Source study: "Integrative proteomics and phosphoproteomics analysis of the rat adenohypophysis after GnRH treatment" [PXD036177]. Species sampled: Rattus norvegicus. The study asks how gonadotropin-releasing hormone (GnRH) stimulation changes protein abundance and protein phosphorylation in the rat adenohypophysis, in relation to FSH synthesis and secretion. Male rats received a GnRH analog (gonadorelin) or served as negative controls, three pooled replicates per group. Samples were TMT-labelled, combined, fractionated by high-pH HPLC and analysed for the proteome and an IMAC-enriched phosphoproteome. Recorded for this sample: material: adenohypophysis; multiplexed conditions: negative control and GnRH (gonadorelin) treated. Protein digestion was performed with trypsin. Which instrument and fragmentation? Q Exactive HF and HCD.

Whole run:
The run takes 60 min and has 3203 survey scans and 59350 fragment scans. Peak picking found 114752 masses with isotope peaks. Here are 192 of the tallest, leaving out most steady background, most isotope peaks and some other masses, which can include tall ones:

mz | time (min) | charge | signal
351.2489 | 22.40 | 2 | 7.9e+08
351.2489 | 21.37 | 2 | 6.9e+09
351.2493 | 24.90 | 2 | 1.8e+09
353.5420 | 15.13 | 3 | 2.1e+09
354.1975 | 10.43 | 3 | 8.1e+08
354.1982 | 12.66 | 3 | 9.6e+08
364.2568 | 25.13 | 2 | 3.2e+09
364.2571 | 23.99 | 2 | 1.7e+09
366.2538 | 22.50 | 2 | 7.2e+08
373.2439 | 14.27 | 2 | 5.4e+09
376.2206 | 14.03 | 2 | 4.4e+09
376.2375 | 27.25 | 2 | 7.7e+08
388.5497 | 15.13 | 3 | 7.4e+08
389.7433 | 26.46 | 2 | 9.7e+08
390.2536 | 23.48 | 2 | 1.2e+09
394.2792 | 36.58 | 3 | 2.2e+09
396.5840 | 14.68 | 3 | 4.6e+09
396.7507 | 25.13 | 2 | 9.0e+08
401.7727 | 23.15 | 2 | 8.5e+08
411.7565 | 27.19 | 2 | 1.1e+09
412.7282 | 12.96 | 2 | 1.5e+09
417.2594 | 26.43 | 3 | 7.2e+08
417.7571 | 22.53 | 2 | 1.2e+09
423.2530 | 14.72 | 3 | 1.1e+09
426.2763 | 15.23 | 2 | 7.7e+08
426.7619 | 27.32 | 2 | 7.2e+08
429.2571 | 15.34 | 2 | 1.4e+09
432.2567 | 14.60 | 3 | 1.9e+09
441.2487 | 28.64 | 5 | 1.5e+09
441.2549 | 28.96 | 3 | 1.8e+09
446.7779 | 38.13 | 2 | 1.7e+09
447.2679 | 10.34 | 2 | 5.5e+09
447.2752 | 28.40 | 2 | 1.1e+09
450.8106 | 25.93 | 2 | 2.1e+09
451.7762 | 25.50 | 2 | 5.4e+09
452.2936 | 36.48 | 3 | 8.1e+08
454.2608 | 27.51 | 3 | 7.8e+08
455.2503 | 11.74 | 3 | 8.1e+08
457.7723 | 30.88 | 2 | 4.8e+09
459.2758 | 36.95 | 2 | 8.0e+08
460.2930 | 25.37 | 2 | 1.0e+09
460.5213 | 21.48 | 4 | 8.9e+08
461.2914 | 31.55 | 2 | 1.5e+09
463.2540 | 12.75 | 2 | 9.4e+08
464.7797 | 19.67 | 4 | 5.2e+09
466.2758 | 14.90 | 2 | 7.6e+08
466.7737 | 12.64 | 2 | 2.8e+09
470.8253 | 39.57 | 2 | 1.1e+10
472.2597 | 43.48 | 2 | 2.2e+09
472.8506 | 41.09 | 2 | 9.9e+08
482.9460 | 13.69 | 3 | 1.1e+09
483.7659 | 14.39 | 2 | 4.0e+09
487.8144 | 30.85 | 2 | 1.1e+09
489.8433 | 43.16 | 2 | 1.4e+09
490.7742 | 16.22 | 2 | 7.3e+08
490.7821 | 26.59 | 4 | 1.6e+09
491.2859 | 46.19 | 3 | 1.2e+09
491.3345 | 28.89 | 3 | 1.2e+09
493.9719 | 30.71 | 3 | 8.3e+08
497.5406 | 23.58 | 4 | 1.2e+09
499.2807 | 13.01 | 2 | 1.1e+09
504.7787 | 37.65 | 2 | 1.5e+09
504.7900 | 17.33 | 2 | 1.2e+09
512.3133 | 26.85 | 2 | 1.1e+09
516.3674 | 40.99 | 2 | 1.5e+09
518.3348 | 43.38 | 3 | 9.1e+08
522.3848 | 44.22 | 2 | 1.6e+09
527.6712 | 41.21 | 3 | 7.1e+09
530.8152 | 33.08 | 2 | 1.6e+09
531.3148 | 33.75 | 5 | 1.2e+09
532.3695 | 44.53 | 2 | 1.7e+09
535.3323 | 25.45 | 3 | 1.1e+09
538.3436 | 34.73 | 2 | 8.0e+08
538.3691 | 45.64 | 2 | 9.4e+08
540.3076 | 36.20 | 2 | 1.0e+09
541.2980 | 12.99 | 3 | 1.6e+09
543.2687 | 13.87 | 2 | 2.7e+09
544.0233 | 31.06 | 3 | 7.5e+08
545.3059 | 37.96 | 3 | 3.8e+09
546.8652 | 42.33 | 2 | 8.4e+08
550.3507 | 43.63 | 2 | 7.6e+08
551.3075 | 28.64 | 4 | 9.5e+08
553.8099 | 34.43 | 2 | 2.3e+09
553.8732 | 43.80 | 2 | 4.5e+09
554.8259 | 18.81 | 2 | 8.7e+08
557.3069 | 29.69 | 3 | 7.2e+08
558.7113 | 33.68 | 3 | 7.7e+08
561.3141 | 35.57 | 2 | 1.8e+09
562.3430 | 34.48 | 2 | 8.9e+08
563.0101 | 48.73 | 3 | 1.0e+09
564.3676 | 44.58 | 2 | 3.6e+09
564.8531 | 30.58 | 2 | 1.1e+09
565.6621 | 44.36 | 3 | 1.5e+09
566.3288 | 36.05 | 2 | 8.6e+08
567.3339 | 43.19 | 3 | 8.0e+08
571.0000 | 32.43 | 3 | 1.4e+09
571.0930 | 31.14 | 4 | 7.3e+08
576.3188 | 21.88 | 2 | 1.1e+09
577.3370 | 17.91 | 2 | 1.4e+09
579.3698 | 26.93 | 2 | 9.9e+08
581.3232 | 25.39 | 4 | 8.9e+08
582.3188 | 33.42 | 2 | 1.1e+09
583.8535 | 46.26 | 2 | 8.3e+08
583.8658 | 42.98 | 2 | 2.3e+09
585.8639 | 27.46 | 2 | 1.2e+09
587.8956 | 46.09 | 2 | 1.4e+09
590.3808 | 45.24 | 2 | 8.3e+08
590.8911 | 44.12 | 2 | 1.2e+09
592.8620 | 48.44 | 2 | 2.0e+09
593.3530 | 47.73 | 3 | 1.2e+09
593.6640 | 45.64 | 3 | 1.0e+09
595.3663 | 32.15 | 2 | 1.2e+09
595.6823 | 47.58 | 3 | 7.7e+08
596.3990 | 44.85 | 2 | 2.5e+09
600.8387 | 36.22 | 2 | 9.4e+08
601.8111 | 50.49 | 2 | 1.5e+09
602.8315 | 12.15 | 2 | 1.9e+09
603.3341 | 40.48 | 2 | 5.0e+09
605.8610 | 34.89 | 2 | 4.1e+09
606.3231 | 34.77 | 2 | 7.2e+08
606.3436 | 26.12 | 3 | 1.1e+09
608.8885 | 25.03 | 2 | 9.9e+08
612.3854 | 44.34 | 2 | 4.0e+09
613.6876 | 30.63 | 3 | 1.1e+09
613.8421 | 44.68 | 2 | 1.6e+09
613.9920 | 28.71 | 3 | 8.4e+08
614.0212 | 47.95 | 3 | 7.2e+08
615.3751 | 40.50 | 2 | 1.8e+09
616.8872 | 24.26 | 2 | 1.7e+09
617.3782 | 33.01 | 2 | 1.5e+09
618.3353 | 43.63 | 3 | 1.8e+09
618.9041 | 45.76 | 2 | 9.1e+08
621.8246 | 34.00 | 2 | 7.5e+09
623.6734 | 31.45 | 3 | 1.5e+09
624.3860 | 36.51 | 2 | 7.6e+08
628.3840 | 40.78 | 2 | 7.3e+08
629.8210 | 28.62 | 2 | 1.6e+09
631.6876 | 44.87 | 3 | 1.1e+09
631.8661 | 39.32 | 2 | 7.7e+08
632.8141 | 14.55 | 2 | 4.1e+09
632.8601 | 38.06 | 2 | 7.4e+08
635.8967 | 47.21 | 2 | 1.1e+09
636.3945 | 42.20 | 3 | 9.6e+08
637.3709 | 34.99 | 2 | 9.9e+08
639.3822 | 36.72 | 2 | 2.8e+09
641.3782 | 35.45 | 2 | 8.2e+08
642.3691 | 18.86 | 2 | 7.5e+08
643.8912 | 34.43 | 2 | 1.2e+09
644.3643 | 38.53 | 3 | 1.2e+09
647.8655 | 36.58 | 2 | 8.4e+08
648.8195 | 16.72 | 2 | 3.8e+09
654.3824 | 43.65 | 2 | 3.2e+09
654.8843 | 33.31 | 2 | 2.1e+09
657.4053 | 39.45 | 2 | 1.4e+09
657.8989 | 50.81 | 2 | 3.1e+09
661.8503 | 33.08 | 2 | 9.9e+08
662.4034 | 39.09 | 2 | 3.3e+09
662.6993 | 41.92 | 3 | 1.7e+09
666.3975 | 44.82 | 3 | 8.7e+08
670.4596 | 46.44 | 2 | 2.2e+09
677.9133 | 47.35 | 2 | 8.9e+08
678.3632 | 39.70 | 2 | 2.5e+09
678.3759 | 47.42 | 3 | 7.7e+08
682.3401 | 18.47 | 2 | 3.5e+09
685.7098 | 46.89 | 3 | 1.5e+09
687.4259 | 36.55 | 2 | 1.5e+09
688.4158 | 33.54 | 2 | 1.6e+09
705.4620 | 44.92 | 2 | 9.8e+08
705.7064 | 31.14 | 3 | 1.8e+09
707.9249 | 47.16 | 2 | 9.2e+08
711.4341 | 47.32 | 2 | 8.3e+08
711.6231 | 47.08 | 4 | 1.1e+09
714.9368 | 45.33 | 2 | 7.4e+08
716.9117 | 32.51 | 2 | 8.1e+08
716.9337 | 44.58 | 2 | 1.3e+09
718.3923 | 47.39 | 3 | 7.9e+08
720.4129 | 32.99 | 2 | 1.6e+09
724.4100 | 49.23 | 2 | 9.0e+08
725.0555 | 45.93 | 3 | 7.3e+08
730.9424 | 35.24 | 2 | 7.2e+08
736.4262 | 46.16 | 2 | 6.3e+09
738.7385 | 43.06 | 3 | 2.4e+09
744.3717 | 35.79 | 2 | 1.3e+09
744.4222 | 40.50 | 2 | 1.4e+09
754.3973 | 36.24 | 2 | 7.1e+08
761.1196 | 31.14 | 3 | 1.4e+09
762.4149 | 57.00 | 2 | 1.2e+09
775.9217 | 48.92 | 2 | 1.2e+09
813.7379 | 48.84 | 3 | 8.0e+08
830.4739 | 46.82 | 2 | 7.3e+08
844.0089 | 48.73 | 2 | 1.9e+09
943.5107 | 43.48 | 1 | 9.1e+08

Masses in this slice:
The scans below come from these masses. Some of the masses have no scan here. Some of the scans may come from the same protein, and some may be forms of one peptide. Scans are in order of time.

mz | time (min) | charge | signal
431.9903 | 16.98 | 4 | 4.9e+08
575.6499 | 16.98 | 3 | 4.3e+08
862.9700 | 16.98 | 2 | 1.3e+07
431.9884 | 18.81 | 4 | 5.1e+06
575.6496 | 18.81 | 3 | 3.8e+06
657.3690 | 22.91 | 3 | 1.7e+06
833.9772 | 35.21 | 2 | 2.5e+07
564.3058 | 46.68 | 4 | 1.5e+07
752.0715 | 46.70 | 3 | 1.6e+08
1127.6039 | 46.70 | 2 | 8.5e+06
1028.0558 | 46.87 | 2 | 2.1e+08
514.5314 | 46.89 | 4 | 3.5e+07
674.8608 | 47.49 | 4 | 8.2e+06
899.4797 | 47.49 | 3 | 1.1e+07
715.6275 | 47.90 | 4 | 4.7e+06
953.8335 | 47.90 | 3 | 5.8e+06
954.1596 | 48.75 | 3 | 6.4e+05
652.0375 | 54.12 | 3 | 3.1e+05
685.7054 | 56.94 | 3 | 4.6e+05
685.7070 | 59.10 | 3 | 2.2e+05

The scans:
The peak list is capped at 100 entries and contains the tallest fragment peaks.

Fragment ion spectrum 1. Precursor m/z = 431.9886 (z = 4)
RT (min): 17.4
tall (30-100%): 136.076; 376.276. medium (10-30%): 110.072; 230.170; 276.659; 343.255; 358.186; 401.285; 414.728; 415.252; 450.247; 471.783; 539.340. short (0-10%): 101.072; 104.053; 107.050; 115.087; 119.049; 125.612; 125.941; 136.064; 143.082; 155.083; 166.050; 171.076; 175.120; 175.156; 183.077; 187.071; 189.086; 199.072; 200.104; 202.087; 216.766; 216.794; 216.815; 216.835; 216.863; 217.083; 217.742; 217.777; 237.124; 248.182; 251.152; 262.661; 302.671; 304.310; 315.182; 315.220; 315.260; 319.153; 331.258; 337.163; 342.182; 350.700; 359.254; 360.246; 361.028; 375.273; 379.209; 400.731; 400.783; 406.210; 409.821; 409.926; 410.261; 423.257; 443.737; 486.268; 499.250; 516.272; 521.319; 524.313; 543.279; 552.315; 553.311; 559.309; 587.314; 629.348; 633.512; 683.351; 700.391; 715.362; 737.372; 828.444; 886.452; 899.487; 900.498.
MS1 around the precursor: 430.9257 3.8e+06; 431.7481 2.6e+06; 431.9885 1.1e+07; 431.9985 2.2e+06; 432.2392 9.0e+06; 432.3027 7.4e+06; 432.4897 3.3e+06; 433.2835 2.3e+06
Fragment annotation:
y1: 376.276
Y immonium: 136.076
H immonium: 110.072
tag ion: 230.170
y2: 539.340
b4: 450.247
b6++: 358.186
b7++: 414.728
b6: 715.362
b2: 200.104
b10++: 543.279
Q immonium: 101.072
int(DT): 217.083
b2-NH3: 183.077
b3: 337.163
int(QHL): 379.209
int(HL): 251.152
b3-H2O: 319.153
b7: 828.444
int(QHLH): 516.272
int(AA): 143.082
int(DT-H2O): 199.072
y1-NH3: 359.254
b8: 899.487
y9-H2O++: 629.348
int(AA-CO): 115.087
int(DT-CO): 189.086
int(AD): 187.071
Suggested sequence: AQHLHQLAADTYK(tmt)
Estimated confidence: 0.99

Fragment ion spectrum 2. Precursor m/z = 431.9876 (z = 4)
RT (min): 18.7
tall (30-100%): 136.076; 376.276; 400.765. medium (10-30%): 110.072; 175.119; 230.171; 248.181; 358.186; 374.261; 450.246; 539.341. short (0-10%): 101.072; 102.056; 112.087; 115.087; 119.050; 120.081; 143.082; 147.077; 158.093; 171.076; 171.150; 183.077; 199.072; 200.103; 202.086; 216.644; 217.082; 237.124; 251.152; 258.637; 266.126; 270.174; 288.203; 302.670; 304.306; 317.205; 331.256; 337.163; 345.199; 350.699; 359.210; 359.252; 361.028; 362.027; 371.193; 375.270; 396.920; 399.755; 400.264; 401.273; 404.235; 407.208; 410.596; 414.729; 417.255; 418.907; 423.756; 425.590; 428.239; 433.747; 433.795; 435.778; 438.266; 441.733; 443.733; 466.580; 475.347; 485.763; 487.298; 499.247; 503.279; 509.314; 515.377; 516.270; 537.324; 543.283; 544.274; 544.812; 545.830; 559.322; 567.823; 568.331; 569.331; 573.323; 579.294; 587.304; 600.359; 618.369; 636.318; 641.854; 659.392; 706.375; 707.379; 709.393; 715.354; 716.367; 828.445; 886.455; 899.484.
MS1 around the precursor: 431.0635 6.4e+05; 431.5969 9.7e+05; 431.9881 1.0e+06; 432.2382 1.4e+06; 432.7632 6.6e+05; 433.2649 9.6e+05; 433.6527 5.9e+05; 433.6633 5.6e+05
Same precursor as scan 1. Shared peaks include that scan's b6, b6++, b7, b7++, b8, b10++, y1 and y2.
Fragment annotation:
y1: 376.276
Y immonium: 136.076
tag ion: 230.171
H immonium: 110.072
y2: 539.341
b6++: 358.186
b4: 450.246
b7++: 414.729
Q immonium: 101.072
b5: 587.304
b3: 337.163
b10++: 543.283
b6: 715.354
b2: 200.103
b9++: 485.763
int(DT): 217.082
b2-NH3: 183.077
b7: 828.445
int(QH): 266.126
int(QHLH): 516.270
int(LAAD): 371.193
b8: 899.484
y1-NH3: 359.252
int(DT-H2O): 199.072
int(AA-CO): 115.087
int(AA): 143.082
int(HL): 251.152
y2++: 270.174
b8-NH3++: 441.733
Suggested sequence: AQHLHQLAADTYK(tmt)
Estimated confidence: 0.99

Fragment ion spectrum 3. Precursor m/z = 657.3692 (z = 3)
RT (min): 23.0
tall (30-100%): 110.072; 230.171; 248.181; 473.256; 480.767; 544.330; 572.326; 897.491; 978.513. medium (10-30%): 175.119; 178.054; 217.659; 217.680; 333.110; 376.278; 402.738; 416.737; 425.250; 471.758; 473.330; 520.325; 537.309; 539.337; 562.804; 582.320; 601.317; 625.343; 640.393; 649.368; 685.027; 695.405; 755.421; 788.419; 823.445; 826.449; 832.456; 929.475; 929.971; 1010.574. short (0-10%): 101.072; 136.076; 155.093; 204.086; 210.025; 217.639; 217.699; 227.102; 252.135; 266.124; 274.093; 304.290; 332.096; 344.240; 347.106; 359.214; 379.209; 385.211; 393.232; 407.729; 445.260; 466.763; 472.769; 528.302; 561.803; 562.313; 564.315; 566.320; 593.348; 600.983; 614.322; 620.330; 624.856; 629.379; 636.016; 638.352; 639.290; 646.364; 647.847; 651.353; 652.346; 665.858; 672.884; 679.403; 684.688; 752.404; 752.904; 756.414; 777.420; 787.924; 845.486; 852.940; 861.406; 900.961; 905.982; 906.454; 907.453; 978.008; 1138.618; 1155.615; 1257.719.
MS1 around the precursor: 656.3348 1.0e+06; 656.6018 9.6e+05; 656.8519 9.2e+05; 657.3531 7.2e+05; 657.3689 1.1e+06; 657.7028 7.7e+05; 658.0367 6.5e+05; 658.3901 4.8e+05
Fragment annotation:
H immonium: 110.072
b6++: 480.767
tag ion: 230.171
y6: 897.491
y3: 640.393
y1: 376.278
b4: 695.405
y5: 826.449
y4: 755.421
y7: 1010.574
b7++: 537.309
b5++: 416.737
b3: 582.320
b6-H2O++: 471.758
y2: 539.337
b5: 832.456
y8: 1138.618
b7-H2O++: 528.302
Q immonium: 101.072
b3-H2O: 564.315
b5-H2O++: 407.729
b10++: 665.858
Y immonium: 136.076
int(LHQ): 379.209
y9++: 638.352
Suggested sequence: (tmt)-AQH(ox)LHQLAADTYK(tmt)
Estimated confidence: 0.45

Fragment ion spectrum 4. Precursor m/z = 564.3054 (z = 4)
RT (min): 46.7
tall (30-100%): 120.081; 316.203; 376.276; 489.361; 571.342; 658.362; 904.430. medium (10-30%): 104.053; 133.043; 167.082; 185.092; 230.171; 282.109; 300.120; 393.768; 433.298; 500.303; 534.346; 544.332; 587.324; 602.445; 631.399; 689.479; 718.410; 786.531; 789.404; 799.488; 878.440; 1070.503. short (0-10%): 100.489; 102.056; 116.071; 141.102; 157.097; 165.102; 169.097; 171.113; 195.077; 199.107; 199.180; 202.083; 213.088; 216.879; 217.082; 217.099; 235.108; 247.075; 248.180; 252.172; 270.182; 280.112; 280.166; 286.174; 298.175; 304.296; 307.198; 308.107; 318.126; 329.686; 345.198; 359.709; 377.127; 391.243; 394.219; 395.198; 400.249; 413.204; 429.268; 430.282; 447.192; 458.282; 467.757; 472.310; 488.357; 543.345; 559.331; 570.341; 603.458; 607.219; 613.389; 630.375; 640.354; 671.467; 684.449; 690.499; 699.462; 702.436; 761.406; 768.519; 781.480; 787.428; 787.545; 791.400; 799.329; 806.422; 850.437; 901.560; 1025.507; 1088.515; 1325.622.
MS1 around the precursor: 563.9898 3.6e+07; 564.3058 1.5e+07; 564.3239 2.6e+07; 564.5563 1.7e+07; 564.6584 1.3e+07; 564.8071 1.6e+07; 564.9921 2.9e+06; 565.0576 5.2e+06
Fragment annotation:
y1: 376.276
F immonium: 120.081
b4: 571.342
y4++: 316.203
y4: 631.399
b5: 718.410
y6: 799.488
b3: 500.303
y2: 433.298
y3: 534.346
C(cam) immonium: 133.043
tag ion: 230.171
b6: 878.440
y4-H2O: 613.389
y6-H2O: 781.480
b2: 429.268
y5: 702.436
b7: 1025.507
y6-H2O++: 391.243
y4-H2O++: 307.198
a4: 543.345
y6++: 400.249
E immonium: 102.056
a3: 472.310
Suggested sequence: (tmt)-AQAAFC(cam)FSETIPAPTGK(tmt)
Estimated confidence: 0.99

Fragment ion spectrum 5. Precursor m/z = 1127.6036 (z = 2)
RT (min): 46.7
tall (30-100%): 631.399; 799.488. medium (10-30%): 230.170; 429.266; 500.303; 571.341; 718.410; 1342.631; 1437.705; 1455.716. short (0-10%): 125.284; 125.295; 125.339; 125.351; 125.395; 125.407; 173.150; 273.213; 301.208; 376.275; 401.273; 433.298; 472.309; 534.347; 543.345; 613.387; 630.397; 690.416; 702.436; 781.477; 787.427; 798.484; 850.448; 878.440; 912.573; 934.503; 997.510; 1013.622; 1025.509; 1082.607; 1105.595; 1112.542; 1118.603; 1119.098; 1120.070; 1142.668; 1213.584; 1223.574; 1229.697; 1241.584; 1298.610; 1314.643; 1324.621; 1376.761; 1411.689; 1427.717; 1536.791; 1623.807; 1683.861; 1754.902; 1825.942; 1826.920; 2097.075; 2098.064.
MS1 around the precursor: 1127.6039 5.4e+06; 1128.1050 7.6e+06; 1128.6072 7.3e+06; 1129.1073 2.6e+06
Same neutral mass as scan 4, at another charge and at about the same time. Recurring here: that scan's b6, b7, y1, y2, y3, y4, y5 and y6.
Fragment annotation:
y6: 799.488
y4: 631.399
b4: 571.341
b11: 1455.716
b10: 1342.631
tag ion: 230.170
b5: 718.410
b3: 500.303
b2: 429.266
b11-H2O: 1437.705
y2: 433.298
b6: 878.440
precursor-NH3++: 1119.098
b9: 1241.584
b1: 301.208
y7: 912.573
b7: 1025.509
y8: 1013.622
y1: 376.275
b13: 1623.807
precursor-H2O++: 1118.603
y5: 702.436
y10: 1229.697
b8: 1112.542
b10-H2O: 1324.621
y12: 1536.791
a3: 472.309
y11: 1376.761
y9: 1142.668
a11: 1427.717
a4: 543.345
a1: 273.213
a5: 690.416
a6: 850.448
y13: 1683.861
y6-H2O: 781.477
a2: 401.273
a7: 997.510
y14: 1754.902
y3: 534.347
b9-H2O: 1223.574
y4-H2O: 613.387
a10: 1314.643
y15: 1825.942
a9: 1213.584
Suggested sequence: (tmt)-AQAAFC(cam)FSETIPAPTGK(tmt)
Estimated confidence: 0.99

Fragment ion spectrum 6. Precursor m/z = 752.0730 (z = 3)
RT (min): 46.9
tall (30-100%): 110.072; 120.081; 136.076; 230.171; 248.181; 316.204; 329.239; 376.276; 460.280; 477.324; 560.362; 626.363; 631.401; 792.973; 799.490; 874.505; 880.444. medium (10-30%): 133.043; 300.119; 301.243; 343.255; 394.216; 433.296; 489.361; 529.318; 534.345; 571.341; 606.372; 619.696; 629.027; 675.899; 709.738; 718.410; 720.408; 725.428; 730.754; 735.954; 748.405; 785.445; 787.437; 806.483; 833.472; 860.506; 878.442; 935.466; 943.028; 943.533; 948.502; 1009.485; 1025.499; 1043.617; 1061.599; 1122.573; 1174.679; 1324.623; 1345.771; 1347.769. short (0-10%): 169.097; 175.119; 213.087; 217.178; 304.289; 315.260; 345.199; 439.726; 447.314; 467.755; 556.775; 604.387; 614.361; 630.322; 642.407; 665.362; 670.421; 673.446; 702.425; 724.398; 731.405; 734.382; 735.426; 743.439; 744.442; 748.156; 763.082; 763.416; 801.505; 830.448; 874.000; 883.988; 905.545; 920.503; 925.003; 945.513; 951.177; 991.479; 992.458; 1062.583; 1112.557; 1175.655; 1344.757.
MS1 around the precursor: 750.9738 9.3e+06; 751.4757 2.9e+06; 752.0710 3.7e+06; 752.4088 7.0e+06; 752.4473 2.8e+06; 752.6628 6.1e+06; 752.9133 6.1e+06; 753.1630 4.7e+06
Same neutral mass as scan 5, in a different charge state and at about the same time. Shared peaks include that scan's b7, b8, y1, y2, y3, y4, y5 and y6.
Fragment annotation:
y6: 799.490
tag ion: 230.171
y1: 376.276
y4: 631.401
F immonium: 120.081
y4++: 316.204
b5: 718.410
b6: 878.442
b4: 571.341
y3: 534.345
C(cam) immonium: 133.043
b7: 1025.499
y2: 433.296
b10-H2O: 1324.623
b8: 1112.557
y5: 702.425
Suggested sequence: (tmt)-AQAAFC(cam)FSETIPAPTGK(tmt)
Estimated confidence: 0.99

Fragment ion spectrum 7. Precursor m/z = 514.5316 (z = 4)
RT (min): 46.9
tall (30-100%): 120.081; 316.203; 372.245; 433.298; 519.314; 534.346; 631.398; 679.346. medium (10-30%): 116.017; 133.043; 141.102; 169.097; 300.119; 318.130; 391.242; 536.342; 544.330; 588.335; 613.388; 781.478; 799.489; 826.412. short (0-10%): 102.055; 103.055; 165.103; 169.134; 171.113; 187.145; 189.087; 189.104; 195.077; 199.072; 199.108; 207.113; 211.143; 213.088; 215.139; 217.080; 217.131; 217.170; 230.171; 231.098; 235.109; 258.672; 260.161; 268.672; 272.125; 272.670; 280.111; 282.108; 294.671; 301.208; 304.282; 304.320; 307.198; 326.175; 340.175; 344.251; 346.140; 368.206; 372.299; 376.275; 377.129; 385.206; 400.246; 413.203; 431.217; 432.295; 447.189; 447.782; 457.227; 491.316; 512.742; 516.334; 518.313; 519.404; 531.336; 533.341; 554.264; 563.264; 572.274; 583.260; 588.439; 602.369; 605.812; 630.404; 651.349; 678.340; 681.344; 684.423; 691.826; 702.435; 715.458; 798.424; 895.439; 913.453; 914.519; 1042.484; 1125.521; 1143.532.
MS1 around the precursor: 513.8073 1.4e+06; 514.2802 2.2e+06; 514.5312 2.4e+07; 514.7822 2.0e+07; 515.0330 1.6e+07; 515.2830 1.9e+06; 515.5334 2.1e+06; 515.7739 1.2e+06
Compared with scan 4, the neutral mass is about 199.10 Da lighter. Recurring here: scan 4's y1, y2, y3, y4, y4++, y5, y6 and y6++. Moved by the same mass: that scan's b3 to 301.208 (b1 here), b4 to 372.245 (b2 here), b5 to 519.314 (b3 here), b6 to 679.346 (b4 here), b7 to 826.412 (b5 here).
Fragment annotation:
F immonium: 120.081
b3: 519.314
b4: 679.346
y2: 433.298
b2: 372.245
y4++: 316.203
y3: 534.346
y4: 631.398
C(cam) immonium: 133.043
y6: 799.489
int(SET-H2O): 300.119
y4-H2O: 613.388
y6-H2O: 781.478
int(SET): 318.130
b5: 826.412
int(PA): 169.097
y6-H2O++: 391.242
int(PA-CO): 141.102
y4-H2O++: 307.198
a4: 651.349
int(SE): 217.080
int(PT-CO): 171.113
tag ion: 230.171
b8-H2O: 1125.521
y1: 376.275
int(ET-H2O): 213.088
int(PT): 199.108
a3: 491.316
int(TI-CO): 187.145
int(SE-H2O): 199.072
y5: 702.435
E immonium: 102.055
int(FS): 235.109
b6: 913.453
int(SE-CO): 189.087
y6++: 400.246
b6-H2O: 895.439
b1: 301.208
b7: 1042.484
y3-H2O: 516.334
a2: 344.251
y5-H2O: 684.423
b8: 1143.532
a5: 798.424
int(FS-CO): 207.113
int(TI): 215.139
int(ET): 231.098
int(IP): 211.143
int(SETI): 431.217
y7-H2O++: 447.782
y3-H2O++: 258.672
Suggested sequence: (tmt)-AAFC(cam)FSETIPAPTGK(tmt)
Estimated confidence: 0.99

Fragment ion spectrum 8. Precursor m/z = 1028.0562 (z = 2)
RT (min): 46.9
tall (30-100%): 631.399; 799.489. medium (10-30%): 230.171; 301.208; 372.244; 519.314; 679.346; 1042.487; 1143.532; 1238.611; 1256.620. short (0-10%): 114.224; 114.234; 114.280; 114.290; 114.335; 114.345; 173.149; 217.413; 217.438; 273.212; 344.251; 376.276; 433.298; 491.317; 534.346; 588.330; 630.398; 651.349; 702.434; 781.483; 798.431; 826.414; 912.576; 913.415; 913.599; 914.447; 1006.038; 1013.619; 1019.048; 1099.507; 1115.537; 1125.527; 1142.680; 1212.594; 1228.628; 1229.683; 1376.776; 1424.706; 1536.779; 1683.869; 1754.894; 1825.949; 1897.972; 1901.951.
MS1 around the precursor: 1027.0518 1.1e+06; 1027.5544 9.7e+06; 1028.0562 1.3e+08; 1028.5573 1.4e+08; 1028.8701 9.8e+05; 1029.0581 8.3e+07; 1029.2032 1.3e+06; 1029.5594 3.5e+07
Same neutral mass as scan 7, in a different charge state and at about the same time. Shared peaks include scan 7's b7, b8, y1, y2, y3, y4, y5 and y6.
Fragment annotation:
y6: 799.489
y4: 631.399
b9: 1256.620
b8: 1143.532
tag ion: 230.171
b2: 372.244
b9-H2O: 1238.611
b3: 519.314
b7: 1042.487
b1: 301.208
b4: 679.346
y2: 433.298
b5: 826.414
y7: 912.576
b11: 1424.706
y10: 1229.683
y1: 376.276
y8: 1013.619
y5: 702.434
b8-H2O: 1125.527
precursor-H2O++: 1019.048
y11: 1376.776
a9: 1228.628
a1: 273.212
y12: 1536.779
a2: 344.251
a4: 651.349
a3: 491.317
a8: 1115.537
y13: 1683.869
y6-H2O: 781.483
y14: 1754.894
y3: 534.346
Suggested sequence: (tmt)-AAFC(cam)FSETIPAPTGK(tmt)
Estimated confidence: 0.99

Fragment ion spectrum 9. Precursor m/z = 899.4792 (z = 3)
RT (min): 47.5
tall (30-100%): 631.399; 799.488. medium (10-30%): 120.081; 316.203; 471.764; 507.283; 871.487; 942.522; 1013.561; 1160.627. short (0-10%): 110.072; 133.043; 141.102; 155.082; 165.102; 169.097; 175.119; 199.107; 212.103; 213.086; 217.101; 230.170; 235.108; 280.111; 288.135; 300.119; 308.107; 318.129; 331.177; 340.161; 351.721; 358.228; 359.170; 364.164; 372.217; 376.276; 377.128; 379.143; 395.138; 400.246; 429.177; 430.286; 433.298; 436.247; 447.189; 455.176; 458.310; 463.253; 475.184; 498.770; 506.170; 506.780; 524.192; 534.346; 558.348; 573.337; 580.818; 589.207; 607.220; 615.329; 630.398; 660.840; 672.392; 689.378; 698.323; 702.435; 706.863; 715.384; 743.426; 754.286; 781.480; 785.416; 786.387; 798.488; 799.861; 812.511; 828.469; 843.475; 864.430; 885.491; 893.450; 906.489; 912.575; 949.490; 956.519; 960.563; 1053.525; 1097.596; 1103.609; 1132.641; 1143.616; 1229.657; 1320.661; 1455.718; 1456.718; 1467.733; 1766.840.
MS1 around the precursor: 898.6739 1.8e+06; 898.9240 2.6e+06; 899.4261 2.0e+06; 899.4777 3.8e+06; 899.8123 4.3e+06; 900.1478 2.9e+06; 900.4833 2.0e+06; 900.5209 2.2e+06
Compared with scan 6, the neutral mass is about 442.22 Da heavier. Recurring here: scan 6's y1, y2, y3, y4, y4++, y5 and y6. Shifted by that mass: that scan's b4 to 1013.561 (b8 here), b5 to 1160.627 (b9 here), b6 to 1320.661 (b10 here), b7 to 1467.733 (b11 here).
Fragment annotation:
y6: 799.488
y4: 631.399
b8: 1013.561
y4++: 316.203
b9: 1160.627
b6: 871.487
F immonium: 120.081
b7: 942.522
int(FC(cam)): 308.107
b5: 743.426
y2: 433.298
y5: 702.435
b10: 1320.661
int(SET-H2O): 300.119
tag ion: 230.170
y6++: 400.246
y1: 376.276
C(cam) immonium: 133.043
b4: 672.392
b3: 558.348
y3: 534.346
int(FC(cam)-CO): 280.111
int(PA): 169.097
int(C(cam)FS): 395.138
int(C(cam)FS-H2O): 377.128
y7: 912.575
b2: 430.286
b11: 1467.733
int(PA-CO): 141.102
int(AFC(cam)): 379.143
int(FS): 235.108
int(FC(cam)F): 455.176
int(SET): 318.129
b14-H2O: 1766.840
y6-H2O: 781.480
int(PT): 199.107
a9: 1132.641
y5++: 351.721
Suggested sequence: (tmt)-SIQNAQAAFC(cam)FSETIPAPTGK(tmt)
Estimated confidence: 0.99

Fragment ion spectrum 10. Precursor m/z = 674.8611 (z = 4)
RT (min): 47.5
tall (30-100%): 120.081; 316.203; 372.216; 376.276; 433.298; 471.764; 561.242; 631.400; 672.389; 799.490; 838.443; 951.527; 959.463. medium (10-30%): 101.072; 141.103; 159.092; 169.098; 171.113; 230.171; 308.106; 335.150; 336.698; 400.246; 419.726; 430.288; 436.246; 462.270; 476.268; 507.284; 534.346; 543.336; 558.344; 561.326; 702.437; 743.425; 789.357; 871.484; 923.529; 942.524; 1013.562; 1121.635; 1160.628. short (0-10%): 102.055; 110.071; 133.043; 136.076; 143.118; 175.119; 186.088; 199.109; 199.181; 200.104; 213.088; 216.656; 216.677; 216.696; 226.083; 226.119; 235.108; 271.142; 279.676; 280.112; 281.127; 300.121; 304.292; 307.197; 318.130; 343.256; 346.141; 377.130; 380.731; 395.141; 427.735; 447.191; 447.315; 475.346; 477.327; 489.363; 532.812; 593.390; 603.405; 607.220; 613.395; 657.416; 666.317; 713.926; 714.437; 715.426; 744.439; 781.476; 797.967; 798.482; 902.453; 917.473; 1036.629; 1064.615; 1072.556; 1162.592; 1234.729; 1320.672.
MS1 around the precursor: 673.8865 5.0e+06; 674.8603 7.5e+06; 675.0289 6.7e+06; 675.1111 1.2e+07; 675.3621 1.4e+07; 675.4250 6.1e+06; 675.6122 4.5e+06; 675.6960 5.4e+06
The same neutral mass as scan 9, at another charge and at about the same time. Shared peaks include scan 9's y1, y2, y3, y4, y4++, y5, y6 and y6++.
Fragment annotation:
y6: 799.490
y4++: 316.203
y4: 631.400
F immonium: 120.081
b4: 672.389
y2: 433.298
y1: 376.276
b3: 558.344
b8: 1013.562
y3: 534.346
tag ion: 230.171
b5: 743.425
b7: 942.524
b2: 430.288
b6: 871.484
b9: 1160.628
y5: 702.437
int(PA): 169.098
int(FC(cam)): 308.106
y6++: 400.246
int(PT-CO): 171.113
int(PA-CO): 141.103
Q immonium: 101.072
C(cam) immonium: 133.043
int(SET-H2O): 300.121
y4-H2O: 613.395
int(AQ): 200.104
y6-H2O: 781.476
int(C(cam)FS-H2O): 377.130
int(PT): 199.109
b10: 1320.672
int(FC(cam)-CO): 280.112
E immonium: 102.055
int(C(cam)FS): 395.141
y4-H2O++: 307.197
int(FS): 235.108
int(SET): 318.130
int(NA): 186.088
int(AQA): 271.142
Suggested sequence: (tmt)-SIQNAQAAFC(cam)FSETIPAPTGK(tmt)
Estimated confidence: 0.99

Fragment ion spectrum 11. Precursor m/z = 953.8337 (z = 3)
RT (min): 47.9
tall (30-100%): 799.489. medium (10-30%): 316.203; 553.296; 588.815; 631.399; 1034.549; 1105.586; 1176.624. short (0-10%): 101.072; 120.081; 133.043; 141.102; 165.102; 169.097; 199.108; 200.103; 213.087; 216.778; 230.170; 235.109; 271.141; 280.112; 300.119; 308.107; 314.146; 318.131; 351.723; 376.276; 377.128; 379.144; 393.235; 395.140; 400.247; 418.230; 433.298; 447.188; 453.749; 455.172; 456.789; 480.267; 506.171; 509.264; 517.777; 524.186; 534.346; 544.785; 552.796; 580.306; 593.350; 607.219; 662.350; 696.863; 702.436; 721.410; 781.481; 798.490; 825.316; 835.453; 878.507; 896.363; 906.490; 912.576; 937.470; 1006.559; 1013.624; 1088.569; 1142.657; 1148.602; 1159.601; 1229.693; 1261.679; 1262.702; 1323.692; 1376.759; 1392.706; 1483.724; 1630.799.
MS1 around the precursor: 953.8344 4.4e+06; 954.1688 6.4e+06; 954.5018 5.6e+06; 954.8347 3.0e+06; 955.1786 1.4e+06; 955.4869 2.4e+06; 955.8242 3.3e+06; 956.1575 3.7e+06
Relative to scan 9, this peptide measures about 163.06 Da heavier. The peaks in common include scan 9's y3, y4, y4++, y5, y5++, y6, y6++ and y7. Shifted by that mass: that scan's b2 to 593.350 (b3 here), b3 to 721.410 (b4 here), b4 to 835.453 (b5 here), b5 to 906.490 (b6 here), b6 to 1034.549 (b7 here).
Fragment annotation:
y6: 799.489
y4: 631.399
y4++: 316.203
b8: 1105.586
b7: 1034.549
b9: 1176.624
b6: 906.490
b10: 1323.692
F immonium: 120.081
b4: 721.410
b5: 835.453
y2: 433.298
y6++: 400.247
int(FC(cam)): 308.107
y5: 702.436
b3: 593.350
b11: 1483.724
y7: 912.576
int(SET-H2O): 300.119
tag ion: 230.170
y3: 534.346
int(PA): 169.097
y1: 376.276
int(FC(cam)-CO): 280.112
y8: 1013.624
C(cam) immonium: 133.043
int(AFC(cam)): 379.144
int(C(cam)FS): 395.140
int(PA-CO): 141.102
int(C(cam)FS-H2O): 377.128
y10: 1229.693
b2: 480.267
int(FS): 235.109
b1: 393.235
int(AQA): 271.141
int(SET): 318.131
y5++: 351.723
b12: 1630.799
a7: 1006.559
int(AQ): 200.103
b9-NH3: 1159.601
int(QNA): 314.146
b8-NH3: 1088.569
int(PT): 199.108
y11: 1376.759
y6-H2O: 781.481
y7++: 456.789
int(FC(cam)F): 455.172
Q immonium: 101.072
y9: 1142.657
Suggested sequence: (tmt)-YSIQNAQAAFC(cam)FSETIPAPTGK(tmt)
Estimated confidence: 0.99

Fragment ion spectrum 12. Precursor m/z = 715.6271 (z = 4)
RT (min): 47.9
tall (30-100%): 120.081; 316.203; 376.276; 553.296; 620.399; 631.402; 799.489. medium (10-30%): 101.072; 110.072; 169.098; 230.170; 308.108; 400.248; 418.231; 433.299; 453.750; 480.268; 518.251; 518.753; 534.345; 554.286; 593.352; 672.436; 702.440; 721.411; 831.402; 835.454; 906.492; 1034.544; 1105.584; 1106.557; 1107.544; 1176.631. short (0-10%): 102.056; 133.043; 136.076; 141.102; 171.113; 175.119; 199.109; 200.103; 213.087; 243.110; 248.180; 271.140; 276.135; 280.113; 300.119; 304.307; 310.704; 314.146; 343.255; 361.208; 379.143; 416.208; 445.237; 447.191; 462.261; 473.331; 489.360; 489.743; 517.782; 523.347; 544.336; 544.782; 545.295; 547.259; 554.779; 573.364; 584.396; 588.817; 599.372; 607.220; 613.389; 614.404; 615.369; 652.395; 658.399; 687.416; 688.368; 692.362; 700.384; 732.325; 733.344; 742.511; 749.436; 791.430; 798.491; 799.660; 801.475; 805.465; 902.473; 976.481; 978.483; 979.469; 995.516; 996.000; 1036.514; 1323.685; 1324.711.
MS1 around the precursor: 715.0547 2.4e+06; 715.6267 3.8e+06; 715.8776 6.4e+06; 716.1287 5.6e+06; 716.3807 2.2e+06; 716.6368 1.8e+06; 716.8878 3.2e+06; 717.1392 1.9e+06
The same neutral mass as scan 11, at another charge and at about the same time. Recurring here: scan 11's y1, y2, y3, y4, y4++, y5, y6 and y6++.
Fragment annotation:
y6: 799.489
y4: 631.402
y4++: 316.203
F immonium: 120.081
y1: 376.276
b3: 593.352
b4: 721.411
tag ion: 230.170
y2: 433.299
y3: 534.345
b6: 906.492
b5: 835.454
b7: 1034.544
int(PA): 169.098
b9: 1176.631
int(FC(cam)): 308.108
b2: 480.268
b8: 1105.584
Q immonium: 101.072
y6++: 400.248
y5: 702.440
Y immonium: 136.076
int(PA-CO): 141.102
int(AQ): 200.103
b10: 1323.685
C(cam) immonium: 133.043
int(QN): 243.110
b2-H2O: 462.261
int(QNA): 314.146
int(PT-CO): 171.113
E immonium: 102.056
int(FC(cam)-CO): 280.113
int(PT): 199.109
y4-H2O: 613.389
int(AFC(cam)): 379.143
int(AQA): 271.140
Suggested sequence: (tmt)-YSIQNAQAAFC(cam)FSETIPAPTGK(tmt)
Estimated confidence: 0.99

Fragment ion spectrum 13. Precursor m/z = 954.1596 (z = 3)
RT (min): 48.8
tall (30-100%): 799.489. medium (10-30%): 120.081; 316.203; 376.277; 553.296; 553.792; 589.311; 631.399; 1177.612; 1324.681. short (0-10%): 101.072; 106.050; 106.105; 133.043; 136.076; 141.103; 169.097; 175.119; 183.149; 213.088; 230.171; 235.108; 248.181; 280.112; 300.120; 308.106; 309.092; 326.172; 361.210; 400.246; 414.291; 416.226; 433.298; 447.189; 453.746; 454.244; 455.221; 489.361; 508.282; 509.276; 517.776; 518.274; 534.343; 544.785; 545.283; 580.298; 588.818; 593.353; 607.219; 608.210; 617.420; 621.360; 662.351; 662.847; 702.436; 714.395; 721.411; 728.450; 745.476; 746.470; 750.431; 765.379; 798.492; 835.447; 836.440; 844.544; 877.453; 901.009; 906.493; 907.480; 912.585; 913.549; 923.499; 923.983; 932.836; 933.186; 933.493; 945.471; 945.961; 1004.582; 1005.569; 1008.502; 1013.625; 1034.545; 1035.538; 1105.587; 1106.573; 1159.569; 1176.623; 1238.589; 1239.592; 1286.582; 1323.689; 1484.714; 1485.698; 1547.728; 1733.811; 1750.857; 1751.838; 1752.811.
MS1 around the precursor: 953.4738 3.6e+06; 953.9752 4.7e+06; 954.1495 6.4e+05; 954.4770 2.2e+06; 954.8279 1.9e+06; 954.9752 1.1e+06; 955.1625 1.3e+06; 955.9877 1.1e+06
Against scan 12, this peptide measures about 0.98 Da heavier. Shared peaks include that scan's y1, y2, y3, y4, y4++, y5, y6 and y6++. Moved by the same mass: scan 12's b5 to 836.440, b6 to 907.480, b7 to 1035.538, b8 to 1106.573, b9 to 1177.612.
Fragment annotation:
y6: 799.489
y4: 631.399
y1: 376.277
y4++: 316.203
b9: 1177.612
F immonium: 120.081
b10: 1324.681
tag ion: 230.171
b8: 1106.573
b4: 721.411
b5: 836.440
b7: 1035.538
b6: 907.480
y2: 433.298
b3: 593.353
b11: 1484.714
y5: 702.436
Y immonium: 136.076
int(FC(cam)): 308.106
y7: 912.585
y6++: 400.246
C(cam) immonium: 133.043
int(PA): 169.097
y3: 534.343
y8: 1013.625
int(FS): 235.108
int(FC(cam)-CO): 280.112
Q immonium: 101.072
int(PA-CO): 141.103
Suggested sequence: (tmt)-YSIQN(deam)AQAAFC(cam)FSETIPAPTGK(tmt)
Estimated confidence: 0.98

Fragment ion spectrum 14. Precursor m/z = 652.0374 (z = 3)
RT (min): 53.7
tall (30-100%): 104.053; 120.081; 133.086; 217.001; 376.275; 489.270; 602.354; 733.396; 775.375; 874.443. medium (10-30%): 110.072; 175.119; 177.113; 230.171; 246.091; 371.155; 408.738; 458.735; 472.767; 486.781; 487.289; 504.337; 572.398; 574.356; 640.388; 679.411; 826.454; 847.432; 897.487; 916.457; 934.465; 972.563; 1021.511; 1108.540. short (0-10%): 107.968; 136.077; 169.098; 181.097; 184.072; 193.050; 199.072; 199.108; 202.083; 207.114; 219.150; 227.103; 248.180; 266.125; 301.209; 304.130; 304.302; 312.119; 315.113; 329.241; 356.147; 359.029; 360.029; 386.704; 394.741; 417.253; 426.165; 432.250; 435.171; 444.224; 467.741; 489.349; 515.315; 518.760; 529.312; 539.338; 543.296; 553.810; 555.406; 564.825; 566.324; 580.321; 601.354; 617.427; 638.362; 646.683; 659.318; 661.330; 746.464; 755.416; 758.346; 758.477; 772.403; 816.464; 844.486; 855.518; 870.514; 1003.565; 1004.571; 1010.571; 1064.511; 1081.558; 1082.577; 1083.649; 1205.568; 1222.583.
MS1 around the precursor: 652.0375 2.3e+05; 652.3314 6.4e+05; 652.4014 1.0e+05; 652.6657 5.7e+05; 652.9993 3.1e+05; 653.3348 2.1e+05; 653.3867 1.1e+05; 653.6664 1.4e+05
Against scan 1, this peptide measures about 229.17 Da heavier. The peaks in common include scan 1's y1 and y2. Shifted by that mass, divided by the ion's charge: scan 1's b3 to 566.324, b4 to 679.411, b6++ to 472.767, b7++ to 529.312.
Fragment annotation:
y1: 376.275
tag ion: 230.171
H immonium: 110.072
b6++: 472.767
y5: 826.454
y3: 640.388
b5++: 408.738
y6: 897.487
b4: 679.411
b3: 566.324
y4: 755.416
Y immonium: 136.077
y2: 539.338
b7++: 529.312
b8++: 564.825
b1: 301.209
y7: 1010.571
b5: 816.464
Suggested sequence: (tmt)-AQHLHQLAADTYK(tmt)
Estimated confidence: 0.90

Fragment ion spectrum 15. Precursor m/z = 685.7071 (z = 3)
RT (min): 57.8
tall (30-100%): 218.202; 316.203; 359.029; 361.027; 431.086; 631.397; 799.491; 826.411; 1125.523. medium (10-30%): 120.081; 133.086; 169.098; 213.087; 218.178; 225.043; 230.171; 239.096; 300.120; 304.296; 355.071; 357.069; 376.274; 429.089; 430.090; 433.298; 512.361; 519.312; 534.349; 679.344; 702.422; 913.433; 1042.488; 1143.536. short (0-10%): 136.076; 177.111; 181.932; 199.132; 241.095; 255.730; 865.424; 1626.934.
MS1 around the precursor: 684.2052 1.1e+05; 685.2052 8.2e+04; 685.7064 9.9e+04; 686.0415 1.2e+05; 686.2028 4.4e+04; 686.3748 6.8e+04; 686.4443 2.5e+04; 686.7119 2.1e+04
The same neutral mass as scan 8, in a different charge state, but 11 min later. The peaks in common include scan 8's b5, b7, b8, y1, y2, y3, y4 and y6.
Fragment annotation:
y6: 799.491
y4: 631.397
y4++: 316.203
b5: 826.411
b8-H2O: 1125.523
F immonium: 120.081
y2: 433.298
tag ion: 230.171
b8: 1143.536
b4: 679.344
y1: 376.274
y3: 534.349
b6: 913.433
int(PA): 169.098
b3: 519.312
b7: 1042.488
Suggested sequence: (tmt)-AAFC(cam)FSETIPAPTGK(tmt)
Estimated confidence: 0.99

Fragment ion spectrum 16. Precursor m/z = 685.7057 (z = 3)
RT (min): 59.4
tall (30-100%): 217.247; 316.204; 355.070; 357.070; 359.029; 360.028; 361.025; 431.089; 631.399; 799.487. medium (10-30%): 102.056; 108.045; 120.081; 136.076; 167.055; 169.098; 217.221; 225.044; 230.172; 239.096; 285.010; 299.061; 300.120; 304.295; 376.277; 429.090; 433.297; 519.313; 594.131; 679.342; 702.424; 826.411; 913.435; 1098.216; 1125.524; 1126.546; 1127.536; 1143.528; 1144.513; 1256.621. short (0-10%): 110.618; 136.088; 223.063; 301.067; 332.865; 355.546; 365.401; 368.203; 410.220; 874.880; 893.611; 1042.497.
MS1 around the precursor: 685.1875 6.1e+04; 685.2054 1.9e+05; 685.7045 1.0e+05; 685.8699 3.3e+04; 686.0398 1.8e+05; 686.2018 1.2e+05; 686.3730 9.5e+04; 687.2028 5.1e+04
The same neutral mass as scan 7, in a different charge state, but 13 min later. The peaks in common include scan 7's b7, b8, y1, y2, y4, y4++, y5 and y6.
Fragment annotation:
y6: 799.487
y4: 631.399
y4++: 316.204
b4: 679.342
b5: 826.411
b8: 1143.528
tag ion: 230.172
y1: 376.277
y2: 433.297
b8-H2O: 1125.524
F immonium: 120.081
b3: 519.313
y5: 702.424
b9: 1256.621
E immonium: 102.056
b6: 913.435
b7: 1042.497
Suggested sequence: (tmt)-AAFC(cam)FSETIPAPTGK(tmt)
Estimated confidence: 0.99

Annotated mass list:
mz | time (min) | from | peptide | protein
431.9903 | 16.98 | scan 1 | AQHLHQLAADTYK(tmt) | Gh1
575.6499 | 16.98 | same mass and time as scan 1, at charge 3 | AQHLHQLAADTYK(tmt) | Gh1
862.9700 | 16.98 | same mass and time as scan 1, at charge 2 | AQHLHQLAADTYK(tmt) | Gh1
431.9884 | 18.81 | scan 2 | AQHLHQLAADTYK(tmt) | Gh1
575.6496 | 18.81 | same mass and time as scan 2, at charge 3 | AQHLHQLAADTYK(tmt) | Gh1
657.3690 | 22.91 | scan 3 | (tmt)-AQH(ox)LHQLAADTYK(tmt) (only a guess) | Gh1, if the peptide is right
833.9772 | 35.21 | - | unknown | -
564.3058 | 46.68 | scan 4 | (tmt)-AQAAFC(cam)FSETIPAPTGK(tmt) | Gh1
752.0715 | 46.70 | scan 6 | (tmt)-AQAAFC(cam)FSETIPAPTGK(tmt) | Gh1
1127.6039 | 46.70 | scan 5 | (tmt)-AQAAFC(cam)FSETIPAPTGK(tmt) | Gh1
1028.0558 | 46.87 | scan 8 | (tmt)-AAFC(cam)FSETIPAPTGK(tmt) | Gh1
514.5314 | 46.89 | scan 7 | (tmt)-AAFC(cam)FSETIPAPTGK(tmt) | Gh1
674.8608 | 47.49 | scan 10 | (tmt)-SIQNAQAAFC(cam)FSETIPAPTGK(tmt) | Gh1
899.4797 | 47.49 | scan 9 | (tmt)-SIQNAQAAFC(cam)FSETIPAPTGK(tmt) | Gh1
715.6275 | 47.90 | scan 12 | (tmt)-YSIQNAQAAFC(cam)FSETIPAPTGK(tmt) | Gh1
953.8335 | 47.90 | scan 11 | (tmt)-YSIQNAQAAFC(cam)FSETIPAPTGK(tmt) | Gh1
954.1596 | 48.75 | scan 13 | (tmt)-YSIQN(deam)AQAAFC(cam)FSETIPAPTGK(tmt) | Gh1
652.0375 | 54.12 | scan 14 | (tmt)-AQHLHQLAADTYK(tmt) | Gh1
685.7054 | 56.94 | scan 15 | (tmt)-AAFC(cam)FSETIPAPTGK(tmt) | Gh1
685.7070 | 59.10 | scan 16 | (tmt)-AAFC(cam)FSETIPAPTGK(tmt) | Gh1

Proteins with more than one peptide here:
- Scans 1, 2, 4, 5, 6, 7, 8, 9, 10, 11, 12, 13, 14, 15 and 16: 5 peptides of Somatotropin (Gh1, P01244). These scans cover residues 43-55 and 68-89 of its 216 residues. Scan 3 may belong here too.